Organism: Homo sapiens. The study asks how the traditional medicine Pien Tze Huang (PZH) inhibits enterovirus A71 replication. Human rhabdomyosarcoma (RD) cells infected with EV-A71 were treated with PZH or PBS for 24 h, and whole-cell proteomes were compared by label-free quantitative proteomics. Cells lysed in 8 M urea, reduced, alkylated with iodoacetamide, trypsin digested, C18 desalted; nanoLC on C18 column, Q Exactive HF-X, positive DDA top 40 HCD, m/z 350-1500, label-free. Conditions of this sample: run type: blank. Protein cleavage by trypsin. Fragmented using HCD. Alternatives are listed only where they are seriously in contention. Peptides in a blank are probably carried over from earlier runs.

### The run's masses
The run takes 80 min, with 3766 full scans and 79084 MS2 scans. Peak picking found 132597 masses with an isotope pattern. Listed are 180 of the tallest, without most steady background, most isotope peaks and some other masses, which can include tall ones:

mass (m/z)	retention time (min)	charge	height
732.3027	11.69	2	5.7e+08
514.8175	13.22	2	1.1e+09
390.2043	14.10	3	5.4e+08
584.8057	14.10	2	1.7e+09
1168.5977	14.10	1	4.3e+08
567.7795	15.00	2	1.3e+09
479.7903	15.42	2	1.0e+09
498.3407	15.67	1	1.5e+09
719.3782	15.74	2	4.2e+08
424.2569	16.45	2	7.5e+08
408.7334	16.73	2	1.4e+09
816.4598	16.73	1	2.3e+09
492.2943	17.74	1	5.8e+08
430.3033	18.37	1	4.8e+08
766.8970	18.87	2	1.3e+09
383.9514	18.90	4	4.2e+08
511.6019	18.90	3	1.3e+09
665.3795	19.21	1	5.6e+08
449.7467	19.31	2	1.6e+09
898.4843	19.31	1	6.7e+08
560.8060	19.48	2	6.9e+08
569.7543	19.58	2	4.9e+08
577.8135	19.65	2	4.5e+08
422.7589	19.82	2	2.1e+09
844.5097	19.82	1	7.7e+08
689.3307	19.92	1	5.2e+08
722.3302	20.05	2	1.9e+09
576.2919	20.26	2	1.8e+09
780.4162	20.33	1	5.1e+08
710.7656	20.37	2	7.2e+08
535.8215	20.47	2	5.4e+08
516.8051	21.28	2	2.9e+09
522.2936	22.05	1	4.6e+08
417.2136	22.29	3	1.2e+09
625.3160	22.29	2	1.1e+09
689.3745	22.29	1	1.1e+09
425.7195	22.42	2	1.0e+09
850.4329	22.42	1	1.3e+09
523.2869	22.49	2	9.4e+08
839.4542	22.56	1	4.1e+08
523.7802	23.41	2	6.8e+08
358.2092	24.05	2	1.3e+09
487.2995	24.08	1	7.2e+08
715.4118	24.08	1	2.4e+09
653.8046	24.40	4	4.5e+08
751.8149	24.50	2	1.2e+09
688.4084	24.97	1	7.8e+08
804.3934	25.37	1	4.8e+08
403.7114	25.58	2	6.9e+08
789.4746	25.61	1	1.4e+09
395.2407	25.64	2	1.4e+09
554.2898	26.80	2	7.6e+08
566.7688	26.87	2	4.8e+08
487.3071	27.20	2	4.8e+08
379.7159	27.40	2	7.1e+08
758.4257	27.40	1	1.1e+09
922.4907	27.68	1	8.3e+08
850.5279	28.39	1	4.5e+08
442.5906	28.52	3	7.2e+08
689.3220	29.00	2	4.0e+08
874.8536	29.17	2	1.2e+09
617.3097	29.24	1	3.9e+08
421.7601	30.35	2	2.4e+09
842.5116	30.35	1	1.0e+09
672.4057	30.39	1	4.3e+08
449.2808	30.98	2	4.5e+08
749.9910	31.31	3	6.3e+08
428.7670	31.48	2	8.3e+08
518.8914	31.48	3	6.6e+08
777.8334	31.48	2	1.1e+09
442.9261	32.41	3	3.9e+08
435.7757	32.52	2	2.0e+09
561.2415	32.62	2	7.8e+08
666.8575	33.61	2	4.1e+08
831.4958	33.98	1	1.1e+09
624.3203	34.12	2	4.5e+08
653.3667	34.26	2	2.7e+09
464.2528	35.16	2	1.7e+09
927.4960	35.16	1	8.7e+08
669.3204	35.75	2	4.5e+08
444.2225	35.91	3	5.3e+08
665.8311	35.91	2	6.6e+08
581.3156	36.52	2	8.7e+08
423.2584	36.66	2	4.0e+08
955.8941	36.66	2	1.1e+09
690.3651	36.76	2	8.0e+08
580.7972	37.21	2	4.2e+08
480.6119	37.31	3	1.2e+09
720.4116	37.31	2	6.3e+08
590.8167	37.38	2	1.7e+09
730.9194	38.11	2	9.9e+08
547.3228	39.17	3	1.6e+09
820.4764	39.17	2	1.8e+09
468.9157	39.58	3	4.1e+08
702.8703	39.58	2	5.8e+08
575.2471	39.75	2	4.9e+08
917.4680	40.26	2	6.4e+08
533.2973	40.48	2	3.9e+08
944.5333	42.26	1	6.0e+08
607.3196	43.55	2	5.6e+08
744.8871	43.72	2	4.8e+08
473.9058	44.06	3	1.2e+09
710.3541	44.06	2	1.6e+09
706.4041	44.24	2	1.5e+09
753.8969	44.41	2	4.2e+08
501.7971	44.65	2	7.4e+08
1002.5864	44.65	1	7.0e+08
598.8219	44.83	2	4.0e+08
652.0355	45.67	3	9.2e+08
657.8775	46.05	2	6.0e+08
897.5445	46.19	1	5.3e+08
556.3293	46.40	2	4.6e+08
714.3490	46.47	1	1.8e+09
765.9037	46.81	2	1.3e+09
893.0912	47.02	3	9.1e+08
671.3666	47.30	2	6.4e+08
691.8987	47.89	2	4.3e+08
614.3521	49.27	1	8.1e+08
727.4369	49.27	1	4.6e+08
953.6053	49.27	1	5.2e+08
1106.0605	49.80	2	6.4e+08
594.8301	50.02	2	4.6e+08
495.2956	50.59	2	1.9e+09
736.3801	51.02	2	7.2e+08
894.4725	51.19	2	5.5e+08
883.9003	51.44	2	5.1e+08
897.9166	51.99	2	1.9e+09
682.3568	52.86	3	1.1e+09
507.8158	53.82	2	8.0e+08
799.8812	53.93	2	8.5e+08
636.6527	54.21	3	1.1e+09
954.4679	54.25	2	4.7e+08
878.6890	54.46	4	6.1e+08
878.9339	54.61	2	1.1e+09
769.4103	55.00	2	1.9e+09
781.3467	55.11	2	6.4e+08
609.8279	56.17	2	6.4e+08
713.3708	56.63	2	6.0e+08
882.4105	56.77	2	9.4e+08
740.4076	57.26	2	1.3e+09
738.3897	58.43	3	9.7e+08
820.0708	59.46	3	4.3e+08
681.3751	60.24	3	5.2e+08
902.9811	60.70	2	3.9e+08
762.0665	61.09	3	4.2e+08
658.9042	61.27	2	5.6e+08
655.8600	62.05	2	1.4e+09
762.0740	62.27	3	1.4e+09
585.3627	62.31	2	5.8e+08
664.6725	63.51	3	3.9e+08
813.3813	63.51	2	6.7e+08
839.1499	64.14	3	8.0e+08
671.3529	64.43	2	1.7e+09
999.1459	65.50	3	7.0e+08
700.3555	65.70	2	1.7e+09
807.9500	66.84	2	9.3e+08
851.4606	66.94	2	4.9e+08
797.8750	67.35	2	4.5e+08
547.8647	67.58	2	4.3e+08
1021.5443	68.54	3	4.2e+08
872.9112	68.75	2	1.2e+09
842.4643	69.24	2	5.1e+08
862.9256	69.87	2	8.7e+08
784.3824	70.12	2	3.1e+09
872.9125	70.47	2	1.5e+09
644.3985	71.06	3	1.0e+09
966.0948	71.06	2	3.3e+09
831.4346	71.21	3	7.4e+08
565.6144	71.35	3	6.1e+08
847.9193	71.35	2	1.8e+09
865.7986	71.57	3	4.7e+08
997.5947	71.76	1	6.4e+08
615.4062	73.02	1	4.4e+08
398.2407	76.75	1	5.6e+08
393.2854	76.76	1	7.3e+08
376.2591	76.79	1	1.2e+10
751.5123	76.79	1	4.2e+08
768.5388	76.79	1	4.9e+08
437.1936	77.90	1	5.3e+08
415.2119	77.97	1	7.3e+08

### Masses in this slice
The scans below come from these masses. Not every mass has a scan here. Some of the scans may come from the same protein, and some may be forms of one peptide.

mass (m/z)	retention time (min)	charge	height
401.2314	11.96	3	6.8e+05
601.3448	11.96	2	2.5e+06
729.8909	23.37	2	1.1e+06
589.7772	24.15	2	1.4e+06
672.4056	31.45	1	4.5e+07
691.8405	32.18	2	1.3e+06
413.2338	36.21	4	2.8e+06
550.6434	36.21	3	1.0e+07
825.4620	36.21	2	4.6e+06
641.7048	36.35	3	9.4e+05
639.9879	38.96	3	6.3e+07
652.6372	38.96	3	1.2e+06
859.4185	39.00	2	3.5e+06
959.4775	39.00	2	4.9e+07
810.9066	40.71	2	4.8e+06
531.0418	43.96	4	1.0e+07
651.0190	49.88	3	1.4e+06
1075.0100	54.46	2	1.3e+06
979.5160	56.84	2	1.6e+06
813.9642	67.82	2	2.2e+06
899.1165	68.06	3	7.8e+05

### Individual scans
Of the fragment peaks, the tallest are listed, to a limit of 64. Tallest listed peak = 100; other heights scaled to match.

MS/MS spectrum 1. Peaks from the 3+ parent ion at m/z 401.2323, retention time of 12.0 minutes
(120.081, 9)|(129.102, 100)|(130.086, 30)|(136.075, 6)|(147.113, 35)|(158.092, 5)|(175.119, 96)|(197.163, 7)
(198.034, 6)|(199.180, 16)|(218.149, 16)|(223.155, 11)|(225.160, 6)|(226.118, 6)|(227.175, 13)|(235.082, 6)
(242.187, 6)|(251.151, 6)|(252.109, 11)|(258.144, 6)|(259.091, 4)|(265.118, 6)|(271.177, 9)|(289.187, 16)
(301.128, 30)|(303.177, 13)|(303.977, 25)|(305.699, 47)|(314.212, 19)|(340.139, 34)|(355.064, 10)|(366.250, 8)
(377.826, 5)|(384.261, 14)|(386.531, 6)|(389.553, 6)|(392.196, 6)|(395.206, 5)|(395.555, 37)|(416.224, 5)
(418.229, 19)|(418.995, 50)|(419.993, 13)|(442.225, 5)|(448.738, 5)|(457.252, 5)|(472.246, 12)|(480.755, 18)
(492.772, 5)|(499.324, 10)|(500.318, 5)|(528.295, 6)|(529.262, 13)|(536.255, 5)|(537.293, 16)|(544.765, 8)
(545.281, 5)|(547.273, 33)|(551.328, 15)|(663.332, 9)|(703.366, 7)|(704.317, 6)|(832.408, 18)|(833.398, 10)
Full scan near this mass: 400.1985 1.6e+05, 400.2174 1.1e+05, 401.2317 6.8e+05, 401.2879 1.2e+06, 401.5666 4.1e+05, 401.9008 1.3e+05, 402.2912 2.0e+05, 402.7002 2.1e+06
Peak annotations: y1 +K = 147.113, y2 +A = 218.149, y3 +A = 289.187, y4 +E = 418.229, y5 +E = 547.273, y7 +GV = 703.366, y8 +E = 832.408, y9++ +K = 480.755, y10++ +I = 537.293, b2 +KI = 242.187, b4 +KE = 499.324, b8++ = 457.252, b9++ +A = 492.772, b10++ +A = 528.295, y1-H2O = 129.102, y1-NH3 = 130.086, y3-H2O = 271.177, y5-H2O = 529.262, y9-NH3++ = 472.246, b2-NH3 = 225.160, b8-NH3++ = 448.738, precursor-NH3+++ = 395.555
First choice: KIKEGVEEAAK [99%]
From: Mitochondrial import inner membrane translocase subunit TIM44 (TIMM44, O43615)

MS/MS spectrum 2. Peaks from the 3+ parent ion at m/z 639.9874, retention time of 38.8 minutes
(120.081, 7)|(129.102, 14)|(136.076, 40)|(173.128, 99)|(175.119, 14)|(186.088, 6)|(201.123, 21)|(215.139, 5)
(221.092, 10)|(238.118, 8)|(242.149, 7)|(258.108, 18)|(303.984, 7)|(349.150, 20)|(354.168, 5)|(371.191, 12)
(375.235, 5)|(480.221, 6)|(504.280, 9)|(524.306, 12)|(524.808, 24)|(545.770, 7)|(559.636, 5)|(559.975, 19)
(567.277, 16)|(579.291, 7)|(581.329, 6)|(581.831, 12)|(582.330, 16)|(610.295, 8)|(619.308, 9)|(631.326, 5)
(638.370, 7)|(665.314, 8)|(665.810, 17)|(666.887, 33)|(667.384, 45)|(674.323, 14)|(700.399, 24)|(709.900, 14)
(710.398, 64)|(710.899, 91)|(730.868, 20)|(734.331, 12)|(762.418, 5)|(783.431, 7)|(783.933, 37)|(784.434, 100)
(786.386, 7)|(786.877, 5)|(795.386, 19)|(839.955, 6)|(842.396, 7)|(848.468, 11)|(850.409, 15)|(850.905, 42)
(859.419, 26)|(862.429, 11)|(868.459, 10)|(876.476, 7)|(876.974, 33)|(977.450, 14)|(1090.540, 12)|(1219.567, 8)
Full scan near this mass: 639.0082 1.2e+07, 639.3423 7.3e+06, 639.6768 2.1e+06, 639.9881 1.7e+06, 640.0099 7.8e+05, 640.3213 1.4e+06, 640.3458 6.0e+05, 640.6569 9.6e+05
Peak annotations: y1 +R = 175.119, y3 +SL = 375.235, y4 +E = 504.280, y5 +D = 619.308, y6 +D = 734.331, y7 +K = 862.429, y8 +D = 977.450, y9 +L = 1090.540, y9++ = 545.770, y10 +E = 1219.567, y10++ = 610.295, y11++ +Q = 674.323, y12++ +I = 730.868, y13++ +E = 795.386, y14++ +Q = 859.419, b2 +SI = 201.123, y8-H2O++ = 480.221, y11-H2O++ = 665.314, y11-NH3++ = 665.810, y13-H2O++ = 786.386, y13-NH3++ = 786.877, y14-H2O++ = 850.409, y14-NH3++ = 850.905, a2 = 173.128, int(IQE) = 371.191
First choice: SIQEIQELDKDDESLR [99%]
From: Rho GDP-dissociation inhibitor 1 (ARHGDIA, P52565)

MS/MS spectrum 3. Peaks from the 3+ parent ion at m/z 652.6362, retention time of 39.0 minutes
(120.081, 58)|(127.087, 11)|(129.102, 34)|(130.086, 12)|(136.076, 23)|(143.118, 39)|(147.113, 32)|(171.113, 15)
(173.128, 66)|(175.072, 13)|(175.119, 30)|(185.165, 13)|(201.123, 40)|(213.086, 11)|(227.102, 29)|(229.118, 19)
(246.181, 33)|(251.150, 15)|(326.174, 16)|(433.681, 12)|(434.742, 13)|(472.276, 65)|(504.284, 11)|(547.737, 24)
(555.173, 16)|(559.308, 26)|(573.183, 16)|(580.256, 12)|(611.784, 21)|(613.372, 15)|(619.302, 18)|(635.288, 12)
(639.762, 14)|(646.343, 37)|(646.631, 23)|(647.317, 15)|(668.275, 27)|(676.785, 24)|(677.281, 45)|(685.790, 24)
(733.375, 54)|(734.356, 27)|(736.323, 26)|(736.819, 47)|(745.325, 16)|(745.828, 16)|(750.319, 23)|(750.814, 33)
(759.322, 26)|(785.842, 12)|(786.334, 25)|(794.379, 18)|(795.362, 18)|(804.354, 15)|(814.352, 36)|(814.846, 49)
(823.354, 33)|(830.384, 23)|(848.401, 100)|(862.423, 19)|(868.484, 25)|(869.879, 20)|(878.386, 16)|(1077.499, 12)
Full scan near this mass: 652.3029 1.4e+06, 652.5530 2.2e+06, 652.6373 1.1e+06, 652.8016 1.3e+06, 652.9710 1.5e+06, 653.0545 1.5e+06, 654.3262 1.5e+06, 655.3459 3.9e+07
Peak annotations: y1 +R = 175.119, y5 = 619.302, y7 +KD = 862.423, y13++ = 814.352, y14++ +Q = 878.386, b2 +SI = 201.123, b10++ = 611.784, y14-NH3++ = 869.879, a2 = 173.128, precursor-H2O+++ = 646.631, y13++ iso1 = 814.846
First choice: SIQEIQELDKDDESLR and a calcium ion in place of two protons (+37.947 Da), position not fixed by the fragments [40%]
From: Rho GDP-dissociation inhibitor 1 (ARHGDIA, P52565), if the peptide is right

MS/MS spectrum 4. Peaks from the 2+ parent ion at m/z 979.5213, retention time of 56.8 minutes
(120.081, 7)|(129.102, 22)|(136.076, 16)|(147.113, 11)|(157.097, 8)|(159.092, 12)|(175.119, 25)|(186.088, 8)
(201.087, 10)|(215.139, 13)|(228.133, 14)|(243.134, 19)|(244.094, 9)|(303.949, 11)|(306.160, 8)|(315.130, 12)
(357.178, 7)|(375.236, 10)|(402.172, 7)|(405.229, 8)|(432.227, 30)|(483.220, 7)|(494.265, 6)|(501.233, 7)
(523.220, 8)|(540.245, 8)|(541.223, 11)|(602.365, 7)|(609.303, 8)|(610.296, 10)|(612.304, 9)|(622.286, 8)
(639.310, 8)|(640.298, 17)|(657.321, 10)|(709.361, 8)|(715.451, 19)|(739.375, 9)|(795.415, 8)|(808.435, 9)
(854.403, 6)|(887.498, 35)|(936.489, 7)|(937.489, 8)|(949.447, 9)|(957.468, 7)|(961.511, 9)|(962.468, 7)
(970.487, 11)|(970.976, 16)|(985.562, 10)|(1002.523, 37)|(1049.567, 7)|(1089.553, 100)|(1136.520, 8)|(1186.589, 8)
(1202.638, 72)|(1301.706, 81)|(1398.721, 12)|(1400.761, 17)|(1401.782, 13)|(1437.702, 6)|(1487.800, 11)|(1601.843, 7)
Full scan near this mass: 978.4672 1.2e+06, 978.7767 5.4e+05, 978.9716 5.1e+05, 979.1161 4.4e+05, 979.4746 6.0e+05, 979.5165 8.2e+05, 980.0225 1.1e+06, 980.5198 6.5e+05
Peak annotations: y1 +R = 175.119, y3 +SL = 375.236, y5 +NL = 602.365, y6 +I = 715.451, y8 +GD = 887.498, y9 +N[Deamidated] = 1002.523, y10 +S = 1089.553, y11 +I = 1202.638, y12 +V = 1301.706, y13 +V = 1400.761, y14 +S = 1487.800, y15 +N = 1601.843, b2 +GV = 157.097, b3 +A = 228.133, b4 +E = 357.178, b7 +NSV = 657.321, b6-H2O = 540.245, b6-NH3 = 541.223, b7-H2O = 639.310, b7-NH3 = 640.298, b8-NH3 = 739.375, a2 = 129.102, int(AE) = 201.087, int(EN) = 244.094, int(AEN) = 315.130
First choice: GVAENSVVISN[Deamidated]GDINLSLR [99%]
From: Coilin (COIL, P38432)

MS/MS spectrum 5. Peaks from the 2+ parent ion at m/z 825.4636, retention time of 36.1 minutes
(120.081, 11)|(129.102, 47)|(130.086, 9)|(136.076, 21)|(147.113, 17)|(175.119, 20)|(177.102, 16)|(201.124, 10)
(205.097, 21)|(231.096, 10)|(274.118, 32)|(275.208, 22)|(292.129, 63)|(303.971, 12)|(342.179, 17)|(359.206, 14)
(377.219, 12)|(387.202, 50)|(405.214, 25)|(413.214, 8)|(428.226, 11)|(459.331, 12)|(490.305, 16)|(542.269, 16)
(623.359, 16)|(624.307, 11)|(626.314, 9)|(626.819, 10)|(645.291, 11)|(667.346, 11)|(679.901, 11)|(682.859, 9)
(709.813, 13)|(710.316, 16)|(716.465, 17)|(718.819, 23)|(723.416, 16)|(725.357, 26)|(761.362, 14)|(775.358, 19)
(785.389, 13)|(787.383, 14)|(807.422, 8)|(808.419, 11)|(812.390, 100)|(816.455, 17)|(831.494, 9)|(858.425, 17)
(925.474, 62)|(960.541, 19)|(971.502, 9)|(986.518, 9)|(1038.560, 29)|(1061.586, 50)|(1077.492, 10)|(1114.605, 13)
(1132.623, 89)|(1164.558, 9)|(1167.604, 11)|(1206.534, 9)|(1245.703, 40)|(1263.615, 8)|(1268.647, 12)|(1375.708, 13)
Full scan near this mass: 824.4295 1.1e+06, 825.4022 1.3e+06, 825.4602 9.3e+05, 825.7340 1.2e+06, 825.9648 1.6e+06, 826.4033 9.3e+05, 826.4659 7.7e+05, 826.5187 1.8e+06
Peak annotations: y1 +K = 147.113, y2 +K = 275.208, y4 +AL = 459.331, y6 +KE = 716.465, y7 +D = 831.494, y8 +E = 960.541, y9 +T = 1061.586, y10 +A = 1132.623, y11 +L = 1245.703, y11++ = 623.359, y12++ +L = 679.901, y13++ +S = 723.416, b2 +GF = 205.097, b3 +S = 292.129, b4 +L = 405.214, b13 = 1375.708, y1-H2O = 129.102, y1-NH3 = 130.086, y10-H2O = 1114.605, b3-H2O = 274.118, b4-H2O = 387.202, a2 = 177.102, a4 = 377.219, precursor-H2O++ = 816.455, int(SL) = 201.124, int(TE) = 231.096, immonium F = 120.081
First choice: GFSLLATEDKEALKK [99%]
From: Poly [ADP-ribose] polymerase 1 (PARP1, P09874)

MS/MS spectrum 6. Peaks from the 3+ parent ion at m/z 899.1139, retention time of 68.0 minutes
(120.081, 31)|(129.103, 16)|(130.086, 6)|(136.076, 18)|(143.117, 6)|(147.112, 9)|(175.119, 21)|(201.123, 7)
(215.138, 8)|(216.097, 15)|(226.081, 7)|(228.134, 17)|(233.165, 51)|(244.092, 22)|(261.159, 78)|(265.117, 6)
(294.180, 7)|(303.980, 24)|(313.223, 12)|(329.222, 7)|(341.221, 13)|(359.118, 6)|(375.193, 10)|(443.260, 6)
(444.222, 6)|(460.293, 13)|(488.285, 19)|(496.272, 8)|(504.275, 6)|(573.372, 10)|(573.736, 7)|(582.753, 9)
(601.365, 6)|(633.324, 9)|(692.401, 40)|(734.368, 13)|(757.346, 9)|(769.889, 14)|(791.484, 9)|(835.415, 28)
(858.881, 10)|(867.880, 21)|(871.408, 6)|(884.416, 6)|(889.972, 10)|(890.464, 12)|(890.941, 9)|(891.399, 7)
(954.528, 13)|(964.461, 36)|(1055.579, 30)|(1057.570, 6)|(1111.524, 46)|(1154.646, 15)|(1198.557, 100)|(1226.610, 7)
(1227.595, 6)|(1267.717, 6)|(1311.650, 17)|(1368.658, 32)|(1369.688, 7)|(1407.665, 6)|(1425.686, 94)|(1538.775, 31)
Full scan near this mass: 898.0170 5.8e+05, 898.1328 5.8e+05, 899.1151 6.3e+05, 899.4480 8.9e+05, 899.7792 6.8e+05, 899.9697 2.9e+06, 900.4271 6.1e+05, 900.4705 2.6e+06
Peak annotations: y1 +K = 147.112, y2 +F = 294.180, y4 +TT = 496.272, y6 +PV = 692.401, y8 +YV = 954.528, y9 +T = 1055.579, y10 +V = 1154.646, y11 +L = 1267.717, y21++ = 1226.610, b2 +NE = 244.092, b3 +D = 359.118, b10++ = 582.753, b15++ = 871.408, y1-H2O = 129.103, y1-NH3 = 130.086, b2-H2O = 226.081, b10-H2O++ = 573.736, a2 = 216.097, immonium F = 120.081, immonium Y = 136.076
First choice: NEDEDSPNKLYTLVTYVPVTTFK with a sodium ion in place of a proton (+21.982 Da); the site is not settled [90%]
From: Large ribosomal subunit protein eL31 (RPL31, P62899)

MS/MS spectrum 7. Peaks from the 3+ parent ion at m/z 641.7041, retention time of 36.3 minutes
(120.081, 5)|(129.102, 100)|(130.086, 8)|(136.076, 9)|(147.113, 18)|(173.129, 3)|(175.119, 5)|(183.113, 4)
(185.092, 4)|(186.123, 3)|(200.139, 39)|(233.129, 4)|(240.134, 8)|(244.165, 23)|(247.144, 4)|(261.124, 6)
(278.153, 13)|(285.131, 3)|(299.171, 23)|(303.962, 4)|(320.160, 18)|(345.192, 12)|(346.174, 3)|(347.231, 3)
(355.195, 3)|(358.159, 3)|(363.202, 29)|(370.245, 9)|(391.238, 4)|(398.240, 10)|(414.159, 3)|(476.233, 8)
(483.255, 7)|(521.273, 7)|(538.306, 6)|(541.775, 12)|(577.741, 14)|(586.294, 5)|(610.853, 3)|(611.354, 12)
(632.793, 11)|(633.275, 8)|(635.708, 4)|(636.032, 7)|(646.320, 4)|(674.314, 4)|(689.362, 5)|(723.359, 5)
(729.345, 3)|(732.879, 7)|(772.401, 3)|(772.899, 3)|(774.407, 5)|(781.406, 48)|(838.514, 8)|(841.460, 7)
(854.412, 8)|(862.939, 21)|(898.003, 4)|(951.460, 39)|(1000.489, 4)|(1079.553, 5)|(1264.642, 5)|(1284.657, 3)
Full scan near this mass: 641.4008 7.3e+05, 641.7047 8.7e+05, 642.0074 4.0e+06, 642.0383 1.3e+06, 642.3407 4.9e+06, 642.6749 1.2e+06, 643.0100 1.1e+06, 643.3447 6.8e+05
Peak annotations: y1 +K = 147.113, y3 +SL = 347.231, y15++ = 841.460, y16++ +L = 898.003, y1-H2O = 129.102, y1-NH3 = 130.086, precursor-H2O+++ = 635.708, precursor-NH3+++ = 636.032
First choice: KLDELLGKDHTQVVSLK [90%]
From: Small integral membrane protein 12 (SMIM12, Q96EX1)
Probable co-eluting peptide: AKYPSLGQKPGGSDFLMK [z=3] - b2 = 200.139, y2 = 278.153, b3 = 363.202, y3 = 391.238, y4 = 538.306, y8 = 854.412, y9 = 951.460, y10 = 1079.553, y12 = 1264.642

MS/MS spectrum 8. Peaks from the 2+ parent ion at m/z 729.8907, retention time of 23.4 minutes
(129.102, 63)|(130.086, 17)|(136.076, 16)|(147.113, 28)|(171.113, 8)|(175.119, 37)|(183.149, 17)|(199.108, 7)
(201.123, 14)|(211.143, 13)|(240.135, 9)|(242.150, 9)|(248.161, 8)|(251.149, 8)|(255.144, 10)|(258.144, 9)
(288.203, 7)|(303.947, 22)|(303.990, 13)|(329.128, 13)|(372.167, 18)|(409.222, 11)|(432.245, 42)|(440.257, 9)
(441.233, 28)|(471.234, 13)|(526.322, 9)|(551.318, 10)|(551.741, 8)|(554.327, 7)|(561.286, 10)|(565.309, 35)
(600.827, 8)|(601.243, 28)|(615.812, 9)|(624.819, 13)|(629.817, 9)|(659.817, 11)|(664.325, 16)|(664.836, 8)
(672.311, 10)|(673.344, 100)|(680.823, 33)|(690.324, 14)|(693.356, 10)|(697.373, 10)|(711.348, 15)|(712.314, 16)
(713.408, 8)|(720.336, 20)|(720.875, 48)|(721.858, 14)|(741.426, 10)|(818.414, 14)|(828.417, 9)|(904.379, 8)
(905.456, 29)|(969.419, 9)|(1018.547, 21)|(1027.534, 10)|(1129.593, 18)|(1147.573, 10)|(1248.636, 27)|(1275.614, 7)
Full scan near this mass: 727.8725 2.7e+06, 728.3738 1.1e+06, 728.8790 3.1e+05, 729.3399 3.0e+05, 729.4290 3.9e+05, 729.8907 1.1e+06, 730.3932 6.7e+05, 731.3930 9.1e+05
Peak annotations: y1 +K = 147.113, y2 +T = 248.161, y4 +PS = 432.245, y5 +E = 561.286, y6 +E = 690.324, y7 +K = 818.414, y8 +S = 905.456, y9 +L = 1018.547, y10 +E = 1147.573, y11 +T = 1248.636, y11++ = 624.819, y12++ +P = 673.344, b2 +LP = 211.143, b4 +TE = 441.233, b5 +L = 554.327, b9 = 1027.534, y1-H2O = 129.102, y1-NH3 = 130.086, y6-H2O = 672.311, y11-H2O++ = 615.812, y12-NH3++ = 664.836, a2 = 183.149, a5 = 526.322, precursor-H2O++ = 720.875, int(PT-CO) = 171.113, int(PT) = 199.108, int(LS) = 201.123, int(KE-H2O) = 240.135, int(KE) = 258.144
First choice: LPTELSKEEPSTK [99%]
From: Coilin (COIL, P38432)

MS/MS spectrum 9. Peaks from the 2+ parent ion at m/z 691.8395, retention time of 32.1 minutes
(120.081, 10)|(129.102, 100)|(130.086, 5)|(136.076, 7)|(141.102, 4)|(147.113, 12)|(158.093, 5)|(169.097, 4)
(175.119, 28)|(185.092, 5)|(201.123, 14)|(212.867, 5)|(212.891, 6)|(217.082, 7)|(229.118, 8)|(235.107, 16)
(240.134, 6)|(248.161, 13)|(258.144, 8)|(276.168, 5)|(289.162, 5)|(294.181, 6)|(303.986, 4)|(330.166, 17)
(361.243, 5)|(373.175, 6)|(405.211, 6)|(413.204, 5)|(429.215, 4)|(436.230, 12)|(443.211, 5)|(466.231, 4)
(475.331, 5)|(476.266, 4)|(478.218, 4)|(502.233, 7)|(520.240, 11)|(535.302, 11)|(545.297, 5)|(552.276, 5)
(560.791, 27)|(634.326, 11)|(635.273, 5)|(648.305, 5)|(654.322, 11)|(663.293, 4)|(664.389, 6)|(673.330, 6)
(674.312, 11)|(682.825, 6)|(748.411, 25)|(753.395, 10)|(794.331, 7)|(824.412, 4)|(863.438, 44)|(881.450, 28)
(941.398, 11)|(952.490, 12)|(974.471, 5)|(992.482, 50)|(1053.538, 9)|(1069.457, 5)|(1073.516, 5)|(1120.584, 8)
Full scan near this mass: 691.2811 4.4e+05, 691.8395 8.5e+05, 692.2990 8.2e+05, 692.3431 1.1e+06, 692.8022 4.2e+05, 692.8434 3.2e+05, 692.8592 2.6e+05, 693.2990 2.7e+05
Peak annotations: y1 +R = 175.119, y2 +N = 289.162, y3 +F = 436.230, y4 +V = 535.302, y6 +NV = 748.411, y7 +N[Deamidated] = 863.438, y8 +E = 992.482, y9 +K = 1120.584, y9++ = 560.791, y10++ +F = 634.326, b4 = 520.240, b5 +N[Deamidated] = 635.273, y1-NH3 = 158.093, y8-H2O = 974.471, y9-NH3++ = 552.276, b4-H2O = 502.233, a2 = 235.107, int(KE-H2O) = 240.134, int(KE) = 258.144, int(KEN[Deamidated]) = 373.175, int(FKE) = 405.211, immonium F = 120.081
First choice: DFKEN[Deamidated]NVVFNR [99%]
From: Mitochondrial import inner membrane translocase subunit TIM44 (TIMM44, O43615)

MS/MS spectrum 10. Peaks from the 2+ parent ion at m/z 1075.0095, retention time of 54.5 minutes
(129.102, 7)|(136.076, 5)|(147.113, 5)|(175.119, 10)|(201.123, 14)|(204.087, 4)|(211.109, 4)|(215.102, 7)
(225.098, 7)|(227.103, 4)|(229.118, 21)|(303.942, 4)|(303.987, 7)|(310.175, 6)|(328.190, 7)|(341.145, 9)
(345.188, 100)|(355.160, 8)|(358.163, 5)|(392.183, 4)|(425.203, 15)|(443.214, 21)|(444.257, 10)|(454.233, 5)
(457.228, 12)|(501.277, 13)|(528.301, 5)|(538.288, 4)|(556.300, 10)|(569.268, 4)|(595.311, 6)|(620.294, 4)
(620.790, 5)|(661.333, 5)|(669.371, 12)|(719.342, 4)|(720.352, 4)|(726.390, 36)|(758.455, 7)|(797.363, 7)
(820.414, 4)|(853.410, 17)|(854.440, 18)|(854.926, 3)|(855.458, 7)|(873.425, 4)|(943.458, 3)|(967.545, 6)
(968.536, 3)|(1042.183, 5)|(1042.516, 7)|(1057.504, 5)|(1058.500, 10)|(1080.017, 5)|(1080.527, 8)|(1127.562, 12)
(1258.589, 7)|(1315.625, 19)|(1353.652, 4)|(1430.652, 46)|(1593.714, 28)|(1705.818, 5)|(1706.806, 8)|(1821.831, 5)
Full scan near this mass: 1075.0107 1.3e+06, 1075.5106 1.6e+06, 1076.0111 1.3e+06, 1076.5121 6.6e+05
Peak annotations: y1 +R = 175.119, y3 +P[Oxidation]G = 345.188, y4 +V = 444.257, y5 +G = 501.277, y7 +PA = 669.371, y8 +G = 726.390, y9 +Q = 854.440, y10 +L = 967.545, y11 +C[Carbamidomethyl] = 1127.562, y12 +M = 1258.589, y13 +G = 1315.625, y14 +N[Deamidated] = 1430.652, y15 +Y = 1593.714, y15++ = 797.363, y16 +L = 1706.806, y17 +D = 1821.831, b2 +EV = 229.118, b3 +V = 328.190, b4 +D = 443.214, b5 +L = 556.300, b2-H2O = 211.109, b3-H2O = 310.175, b4-H2O = 425.203, b5-H2O = 538.288, a2 = 201.123, a5 = 528.301, int(VD) = 215.102, int(DLY) = 392.183, immonium Y = 136.076
First choice: EVVDLYN[Deamidated]GMC[Carbamidomethyl]LQGPAGVP[Oxidation]GR [99%]
From: Collagen triple helix repeat-containing protein 1 (CTHRC1, Q96CG8)

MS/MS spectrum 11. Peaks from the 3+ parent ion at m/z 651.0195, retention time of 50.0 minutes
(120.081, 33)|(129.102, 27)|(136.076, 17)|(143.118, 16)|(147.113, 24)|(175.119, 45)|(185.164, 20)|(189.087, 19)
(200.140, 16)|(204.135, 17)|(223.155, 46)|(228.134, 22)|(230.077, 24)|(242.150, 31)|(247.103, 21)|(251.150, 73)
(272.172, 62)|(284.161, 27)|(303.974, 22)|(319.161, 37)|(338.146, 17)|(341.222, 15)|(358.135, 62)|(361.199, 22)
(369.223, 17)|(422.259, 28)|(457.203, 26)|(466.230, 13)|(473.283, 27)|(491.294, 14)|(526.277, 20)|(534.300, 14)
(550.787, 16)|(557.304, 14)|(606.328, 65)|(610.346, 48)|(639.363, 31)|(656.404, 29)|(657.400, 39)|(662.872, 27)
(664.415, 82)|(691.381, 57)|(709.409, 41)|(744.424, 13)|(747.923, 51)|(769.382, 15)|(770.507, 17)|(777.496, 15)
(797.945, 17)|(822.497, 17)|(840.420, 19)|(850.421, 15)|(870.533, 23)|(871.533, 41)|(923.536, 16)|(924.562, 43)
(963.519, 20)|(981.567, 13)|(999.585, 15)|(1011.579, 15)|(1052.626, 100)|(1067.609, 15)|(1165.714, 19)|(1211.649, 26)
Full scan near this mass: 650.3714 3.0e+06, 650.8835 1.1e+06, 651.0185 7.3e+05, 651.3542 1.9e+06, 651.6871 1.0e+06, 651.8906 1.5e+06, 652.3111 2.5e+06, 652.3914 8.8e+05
Peak annotations: y1 +R = 175.119, y4 +AVQ = 473.283, y5 +H = 610.346, y6 +V = 709.409, y7 +I = 822.497, y8 +T = 923.536, y10++ +GS = 534.300, y12 +GS = 1211.649, y12++ = 606.328, y13++ +I = 662.872, y14++ +G = 691.381, y15++ +L = 747.923, b2 +NN[Deamidated] = 230.077, b3 +Q = 358.135, b4 +V = 457.203, int(GIG) = 228.134
First choice: NN[Deamidated]QVLGIGSGSTIVHAVQR [55%]; N[Deamidated]NQVLGIGSGSTIVHAVQR [45%]
The site of the modification is ambiguous.
From: Ribose-5-phosphate isomerase (RPIA, P49247)

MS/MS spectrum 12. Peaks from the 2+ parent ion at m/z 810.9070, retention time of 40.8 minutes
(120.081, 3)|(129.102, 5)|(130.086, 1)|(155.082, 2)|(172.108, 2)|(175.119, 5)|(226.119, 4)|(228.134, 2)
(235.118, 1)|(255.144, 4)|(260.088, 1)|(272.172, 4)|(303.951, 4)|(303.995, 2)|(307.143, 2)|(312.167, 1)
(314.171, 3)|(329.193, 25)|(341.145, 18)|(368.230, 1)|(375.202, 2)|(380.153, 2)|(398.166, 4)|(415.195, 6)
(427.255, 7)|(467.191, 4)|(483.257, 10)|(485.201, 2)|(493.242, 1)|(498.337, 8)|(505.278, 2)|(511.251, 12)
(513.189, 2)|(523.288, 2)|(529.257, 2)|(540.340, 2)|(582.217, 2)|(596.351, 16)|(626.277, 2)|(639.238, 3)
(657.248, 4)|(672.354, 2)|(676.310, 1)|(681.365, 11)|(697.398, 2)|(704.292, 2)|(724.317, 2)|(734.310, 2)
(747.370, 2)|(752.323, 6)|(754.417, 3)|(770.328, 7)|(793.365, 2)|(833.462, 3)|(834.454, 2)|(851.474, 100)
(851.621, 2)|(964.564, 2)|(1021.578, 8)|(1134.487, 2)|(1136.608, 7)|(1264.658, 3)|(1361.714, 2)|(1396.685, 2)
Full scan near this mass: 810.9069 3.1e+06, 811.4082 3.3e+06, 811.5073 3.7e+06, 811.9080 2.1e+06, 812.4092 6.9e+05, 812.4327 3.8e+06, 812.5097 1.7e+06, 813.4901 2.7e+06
Peak annotations: y1 +R = 175.119, y3 +PG = 329.193, y6 +PGI = 596.351, y7 +T = 697.398, y8 +G = 754.417, y9 +P = 851.474, y10 +I = 964.564, y11 +G = 1021.578, y12 +N[Deamidated] = 1136.608, y14 +GA = 1264.658, y15 +P = 1361.714, y15++ = 681.365, b3 +DGS = 260.088, b6 +PGA = 485.201, b8 +N[Deamidated]G = 657.248, b9 +I = 770.328, y3-NH3 = 312.167, y9-H2O = 833.462, y9-NH3 = 834.454, y15-H2O++ = 672.354, b6-H2O = 467.191, b7-H2O = 582.217, b8-H2O = 639.238, b9-H2O = 752.323, int(PG) = 155.082, int(PGA) = 226.119, int(PGAN[Deamidated]) = 341.145, int(PGAN[Deamidated]G) = 398.166, int(PGAN[Deamidated]GI) = 511.251, int(PGTPGI) = 523.288
First choice: DGSPGAN[Deamidated]GIPGTPGIPGR [98%]
From: Collagen triple helix repeat-containing protein 1 (CTHRC1, Q96CG8)

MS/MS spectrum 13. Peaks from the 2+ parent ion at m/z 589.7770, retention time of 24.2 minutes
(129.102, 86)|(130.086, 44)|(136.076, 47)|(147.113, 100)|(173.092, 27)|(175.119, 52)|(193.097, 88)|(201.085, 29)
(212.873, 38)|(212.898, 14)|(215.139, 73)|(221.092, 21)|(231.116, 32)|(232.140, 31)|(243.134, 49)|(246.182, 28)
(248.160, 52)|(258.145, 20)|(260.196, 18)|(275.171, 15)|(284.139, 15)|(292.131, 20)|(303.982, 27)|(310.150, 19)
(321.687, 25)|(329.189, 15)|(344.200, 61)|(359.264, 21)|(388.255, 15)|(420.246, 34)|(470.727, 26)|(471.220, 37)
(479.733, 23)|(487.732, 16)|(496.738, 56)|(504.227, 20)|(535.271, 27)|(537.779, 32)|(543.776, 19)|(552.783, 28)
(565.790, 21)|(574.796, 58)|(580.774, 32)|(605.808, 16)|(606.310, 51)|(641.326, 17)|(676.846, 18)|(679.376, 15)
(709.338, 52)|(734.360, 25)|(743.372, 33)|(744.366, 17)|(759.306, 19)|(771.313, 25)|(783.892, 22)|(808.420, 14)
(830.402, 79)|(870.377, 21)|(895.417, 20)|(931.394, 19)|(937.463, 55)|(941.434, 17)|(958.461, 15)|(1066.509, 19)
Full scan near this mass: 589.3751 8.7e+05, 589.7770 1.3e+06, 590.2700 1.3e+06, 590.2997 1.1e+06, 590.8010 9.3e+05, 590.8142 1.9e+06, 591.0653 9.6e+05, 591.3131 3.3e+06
Peak annotations: y1 +K = 147.113, y2 +T = 248.160, y4 +TA = 420.246, y5 +D = 535.271, y6 +A = 606.310, y7 +H = 743.372, y8 +S = 830.402, y9 +Q = 958.461, y9++ = 479.733, b2 +GY = 221.092, b7 = 759.306, b9 +TA = 931.394, y1-H2O = 129.102, y1-NH3 = 130.086, y9-NH3 = 941.434, y9-H2O++ = 470.727, y9-NH3++ = 471.220, a2 = 193.097, precursor-H2O++ = 580.774, immonium Y = 136.076
First choice: GYQSHADTATK [99%]
From: Eukaryotic translation initiation factor 4E (EIF4E, P06730)

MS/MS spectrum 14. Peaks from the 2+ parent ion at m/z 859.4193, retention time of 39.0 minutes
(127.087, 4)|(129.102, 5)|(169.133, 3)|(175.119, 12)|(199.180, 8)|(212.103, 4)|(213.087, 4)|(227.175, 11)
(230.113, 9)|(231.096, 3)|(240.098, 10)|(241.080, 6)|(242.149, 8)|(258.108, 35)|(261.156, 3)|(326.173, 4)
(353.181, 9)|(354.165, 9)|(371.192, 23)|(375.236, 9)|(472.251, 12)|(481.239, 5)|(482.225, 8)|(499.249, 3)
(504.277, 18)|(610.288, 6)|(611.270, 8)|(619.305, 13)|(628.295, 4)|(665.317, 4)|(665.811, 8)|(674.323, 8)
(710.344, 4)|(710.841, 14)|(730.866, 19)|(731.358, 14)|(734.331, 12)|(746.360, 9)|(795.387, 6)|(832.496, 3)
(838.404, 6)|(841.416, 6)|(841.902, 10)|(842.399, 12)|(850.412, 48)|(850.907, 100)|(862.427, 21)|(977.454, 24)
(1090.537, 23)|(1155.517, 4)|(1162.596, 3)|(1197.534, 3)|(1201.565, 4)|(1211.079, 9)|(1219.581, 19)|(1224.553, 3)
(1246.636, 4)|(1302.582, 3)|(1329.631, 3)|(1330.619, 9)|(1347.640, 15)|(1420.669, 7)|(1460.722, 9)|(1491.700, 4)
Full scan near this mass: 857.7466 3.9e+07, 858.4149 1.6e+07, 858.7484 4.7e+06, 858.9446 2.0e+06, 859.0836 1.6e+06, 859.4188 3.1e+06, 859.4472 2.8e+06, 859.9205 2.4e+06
Compared with scan 2, the neutral mass is about 200.12 Da lighter. Shared peaks include scan 2's y7, y8, y9, y10, y10++, y11++, y12++ and y13++.
Peak annotations: y1 +R = 175.119, y3 +SL = 375.236, y4 +E = 504.277, y5 +D = 619.305, y6 +D = 734.331, y7 +K = 862.427, y8 +D = 977.454, y9 +L = 1090.537, y10 +E = 1219.581, y10++ = 610.288, y11 +Q = 1347.640, y11++ = 674.323, y12 +I = 1460.722, y12++ = 730.866, y13++ +E = 795.387, b2 +QE = 258.108, b3 +I = 371.192, b4 +Q = 499.249, b5 +E = 628.295, y10-H2O = 1201.565, y11-H2O = 1329.631, y11-NH3 = 1330.619, y11-H2O++ = 665.317, y11-NH3++ = 665.811, b2-H2O = 240.098, b2-NH3 = 241.080, b3-H2O = 353.181, b3-NH3 = 354.165, b4-H2O = 481.239, b4-NH3 = 482.225, b5-NH3 = 611.270, b10-NH3 = 1197.534, a2 = 230.113, precursor-H2O++ = 850.412, precursor-NH3++ = 850.907, int(IQ) = 242.149
First choice: QEIQELDKDDESLR [99%]
From: Rho GDP-dissociation inhibitor 1 (ARHGDIA, P52565)

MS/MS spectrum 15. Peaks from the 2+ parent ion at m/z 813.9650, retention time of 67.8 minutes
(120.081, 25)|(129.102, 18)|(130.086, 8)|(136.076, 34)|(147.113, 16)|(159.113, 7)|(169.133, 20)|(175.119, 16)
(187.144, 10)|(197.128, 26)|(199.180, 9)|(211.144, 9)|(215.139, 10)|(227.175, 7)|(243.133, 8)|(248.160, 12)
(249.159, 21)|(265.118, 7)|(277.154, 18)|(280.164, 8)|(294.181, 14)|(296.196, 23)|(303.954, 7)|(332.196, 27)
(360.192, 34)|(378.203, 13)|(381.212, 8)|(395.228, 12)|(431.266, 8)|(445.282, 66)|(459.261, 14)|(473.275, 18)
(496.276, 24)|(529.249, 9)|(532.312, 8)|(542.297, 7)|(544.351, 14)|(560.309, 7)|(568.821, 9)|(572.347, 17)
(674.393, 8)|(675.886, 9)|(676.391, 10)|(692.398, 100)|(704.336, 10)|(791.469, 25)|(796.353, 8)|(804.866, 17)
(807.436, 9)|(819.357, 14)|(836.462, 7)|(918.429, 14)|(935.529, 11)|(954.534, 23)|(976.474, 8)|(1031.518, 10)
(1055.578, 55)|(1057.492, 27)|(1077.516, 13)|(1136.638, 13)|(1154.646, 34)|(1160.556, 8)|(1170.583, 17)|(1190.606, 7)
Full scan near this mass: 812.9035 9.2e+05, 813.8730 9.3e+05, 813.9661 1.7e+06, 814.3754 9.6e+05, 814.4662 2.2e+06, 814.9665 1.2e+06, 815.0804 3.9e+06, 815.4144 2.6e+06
Peak annotations: y1 +K = 147.113, y2 +F = 294.181, y3 +T = 395.228, y4 +T = 496.276, y6 +PV = 692.398, y7 +V = 791.469, y8 +Y = 954.534, y9 +T = 1055.578, y10 +V = 1154.646, y12++ +T[Dehydrated]L = 675.886, b2 +LY = 277.154, b3 +T[Dehydrated] = 360.192, b4 +L = 473.275, b5 +V = 572.347, b7 +TY = 836.462, b8 +V = 935.529, y1-H2O = 129.102, y1-NH3 = 130.086, y3-NH3 = 378.203, y6-H2O = 674.393, y10-H2O = 1136.638, y10-H2O++ = 568.821, a2 = 249.159, a3 = 332.196, a4 = 445.282, a5 = 544.351, int(T[Dehydrated]L-CO) = 169.133, int(T[Dehydrated]L) = 197.128, int(TY) = 265.118, int(T[Dehydrated]LV) = 296.196, int(YT[Dehydrated]LV) = 459.261, immonium F = 120.081, immonium Y = 136.076, y12++ iso1 = 676.391
First choice: LYT[Dehydrated]LVTYVPVTTFK [35%]
From: Large ribosomal subunit protein eL31 (RPL31, P62899), if the peptide is right

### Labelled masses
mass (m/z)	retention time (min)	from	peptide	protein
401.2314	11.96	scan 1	KIKEGVEEAAK	TIMM44
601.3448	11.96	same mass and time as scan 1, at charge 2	KIKEGVEEAAK	TIMM44
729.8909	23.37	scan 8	LPTELSKEEPSTK	COIL
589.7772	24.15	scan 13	GYQSHADTATK	EIF4E
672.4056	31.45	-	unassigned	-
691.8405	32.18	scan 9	DFKEN[Deamidated]NVVFNR	TIMM44
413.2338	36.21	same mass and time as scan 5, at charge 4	GFSLLATEDKEALKK	PARP1
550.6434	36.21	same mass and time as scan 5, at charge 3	GFSLLATEDKEALKK	PARP1
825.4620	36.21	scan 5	GFSLLATEDKEALKK	PARP1
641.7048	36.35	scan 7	KLDELLGKDHTQVVSLK	SMIM12
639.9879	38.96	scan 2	SIQEIQELDKDDESLR	ARHGDIA
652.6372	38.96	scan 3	SIQEIQELDKDDESLR with a calcium ion in place of two protons (+37.947 Da); the site is not settled (only a guess)	ARHGDIA, if the peptide is right
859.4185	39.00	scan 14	QEIQELDKDDESLR	ARHGDIA
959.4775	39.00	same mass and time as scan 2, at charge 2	SIQEIQELDKDDESLR	ARHGDIA
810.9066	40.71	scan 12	DGSPGAN[Deamidated]GIPGTPGIPGR	CTHRC1
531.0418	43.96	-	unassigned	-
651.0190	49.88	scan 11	NN[Deamidated]QVLGIGSGSTIVHAVQR (site uncertain)	RPIA
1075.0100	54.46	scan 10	EVVDLYN[Deamidated]GMC[Carbamidomethyl]LQGPAGVP[Oxidation]GR	CTHRC1
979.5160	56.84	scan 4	GVAENSVVISN[Deamidated]GDINLSLR	COIL
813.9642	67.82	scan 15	LYT[Dehydrated]LVTYVPVTTFK (only a guess)	RPL31, if the peptide is right
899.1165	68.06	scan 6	NEDEDSPNKLYTLVTYVPVTTFK with a sodium ion in place of a proton (+21.982 Da); the site is not settled	RPL31

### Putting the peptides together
- Scans 1 and 9: 2 peptides of Mitochondrial import inner membrane translocase subunit TIM44 (TIMM44, O43615). These scans cover residues 144-154 and 247-257 of its 452 residues.
- Scans 2 and 14: 2 peptides of Rho GDP-dissociation inhibitor 1 (ARHGDIA, P52565). These scans cover residues 34-49 of its 204 residues. Scan 3 may belong here too.
- Scans 4 and 8: 2 peptides of Coilin (COIL, P38432). These scans cover residues 89-107 and 275-287 of its 576 residues.
- Scans 10 and 12: 2 peptides of Collagen triple helix repeat-containing protein 1 (CTHRC1, Q96CG8). These scans cover residues 46-83 of its 243 residues.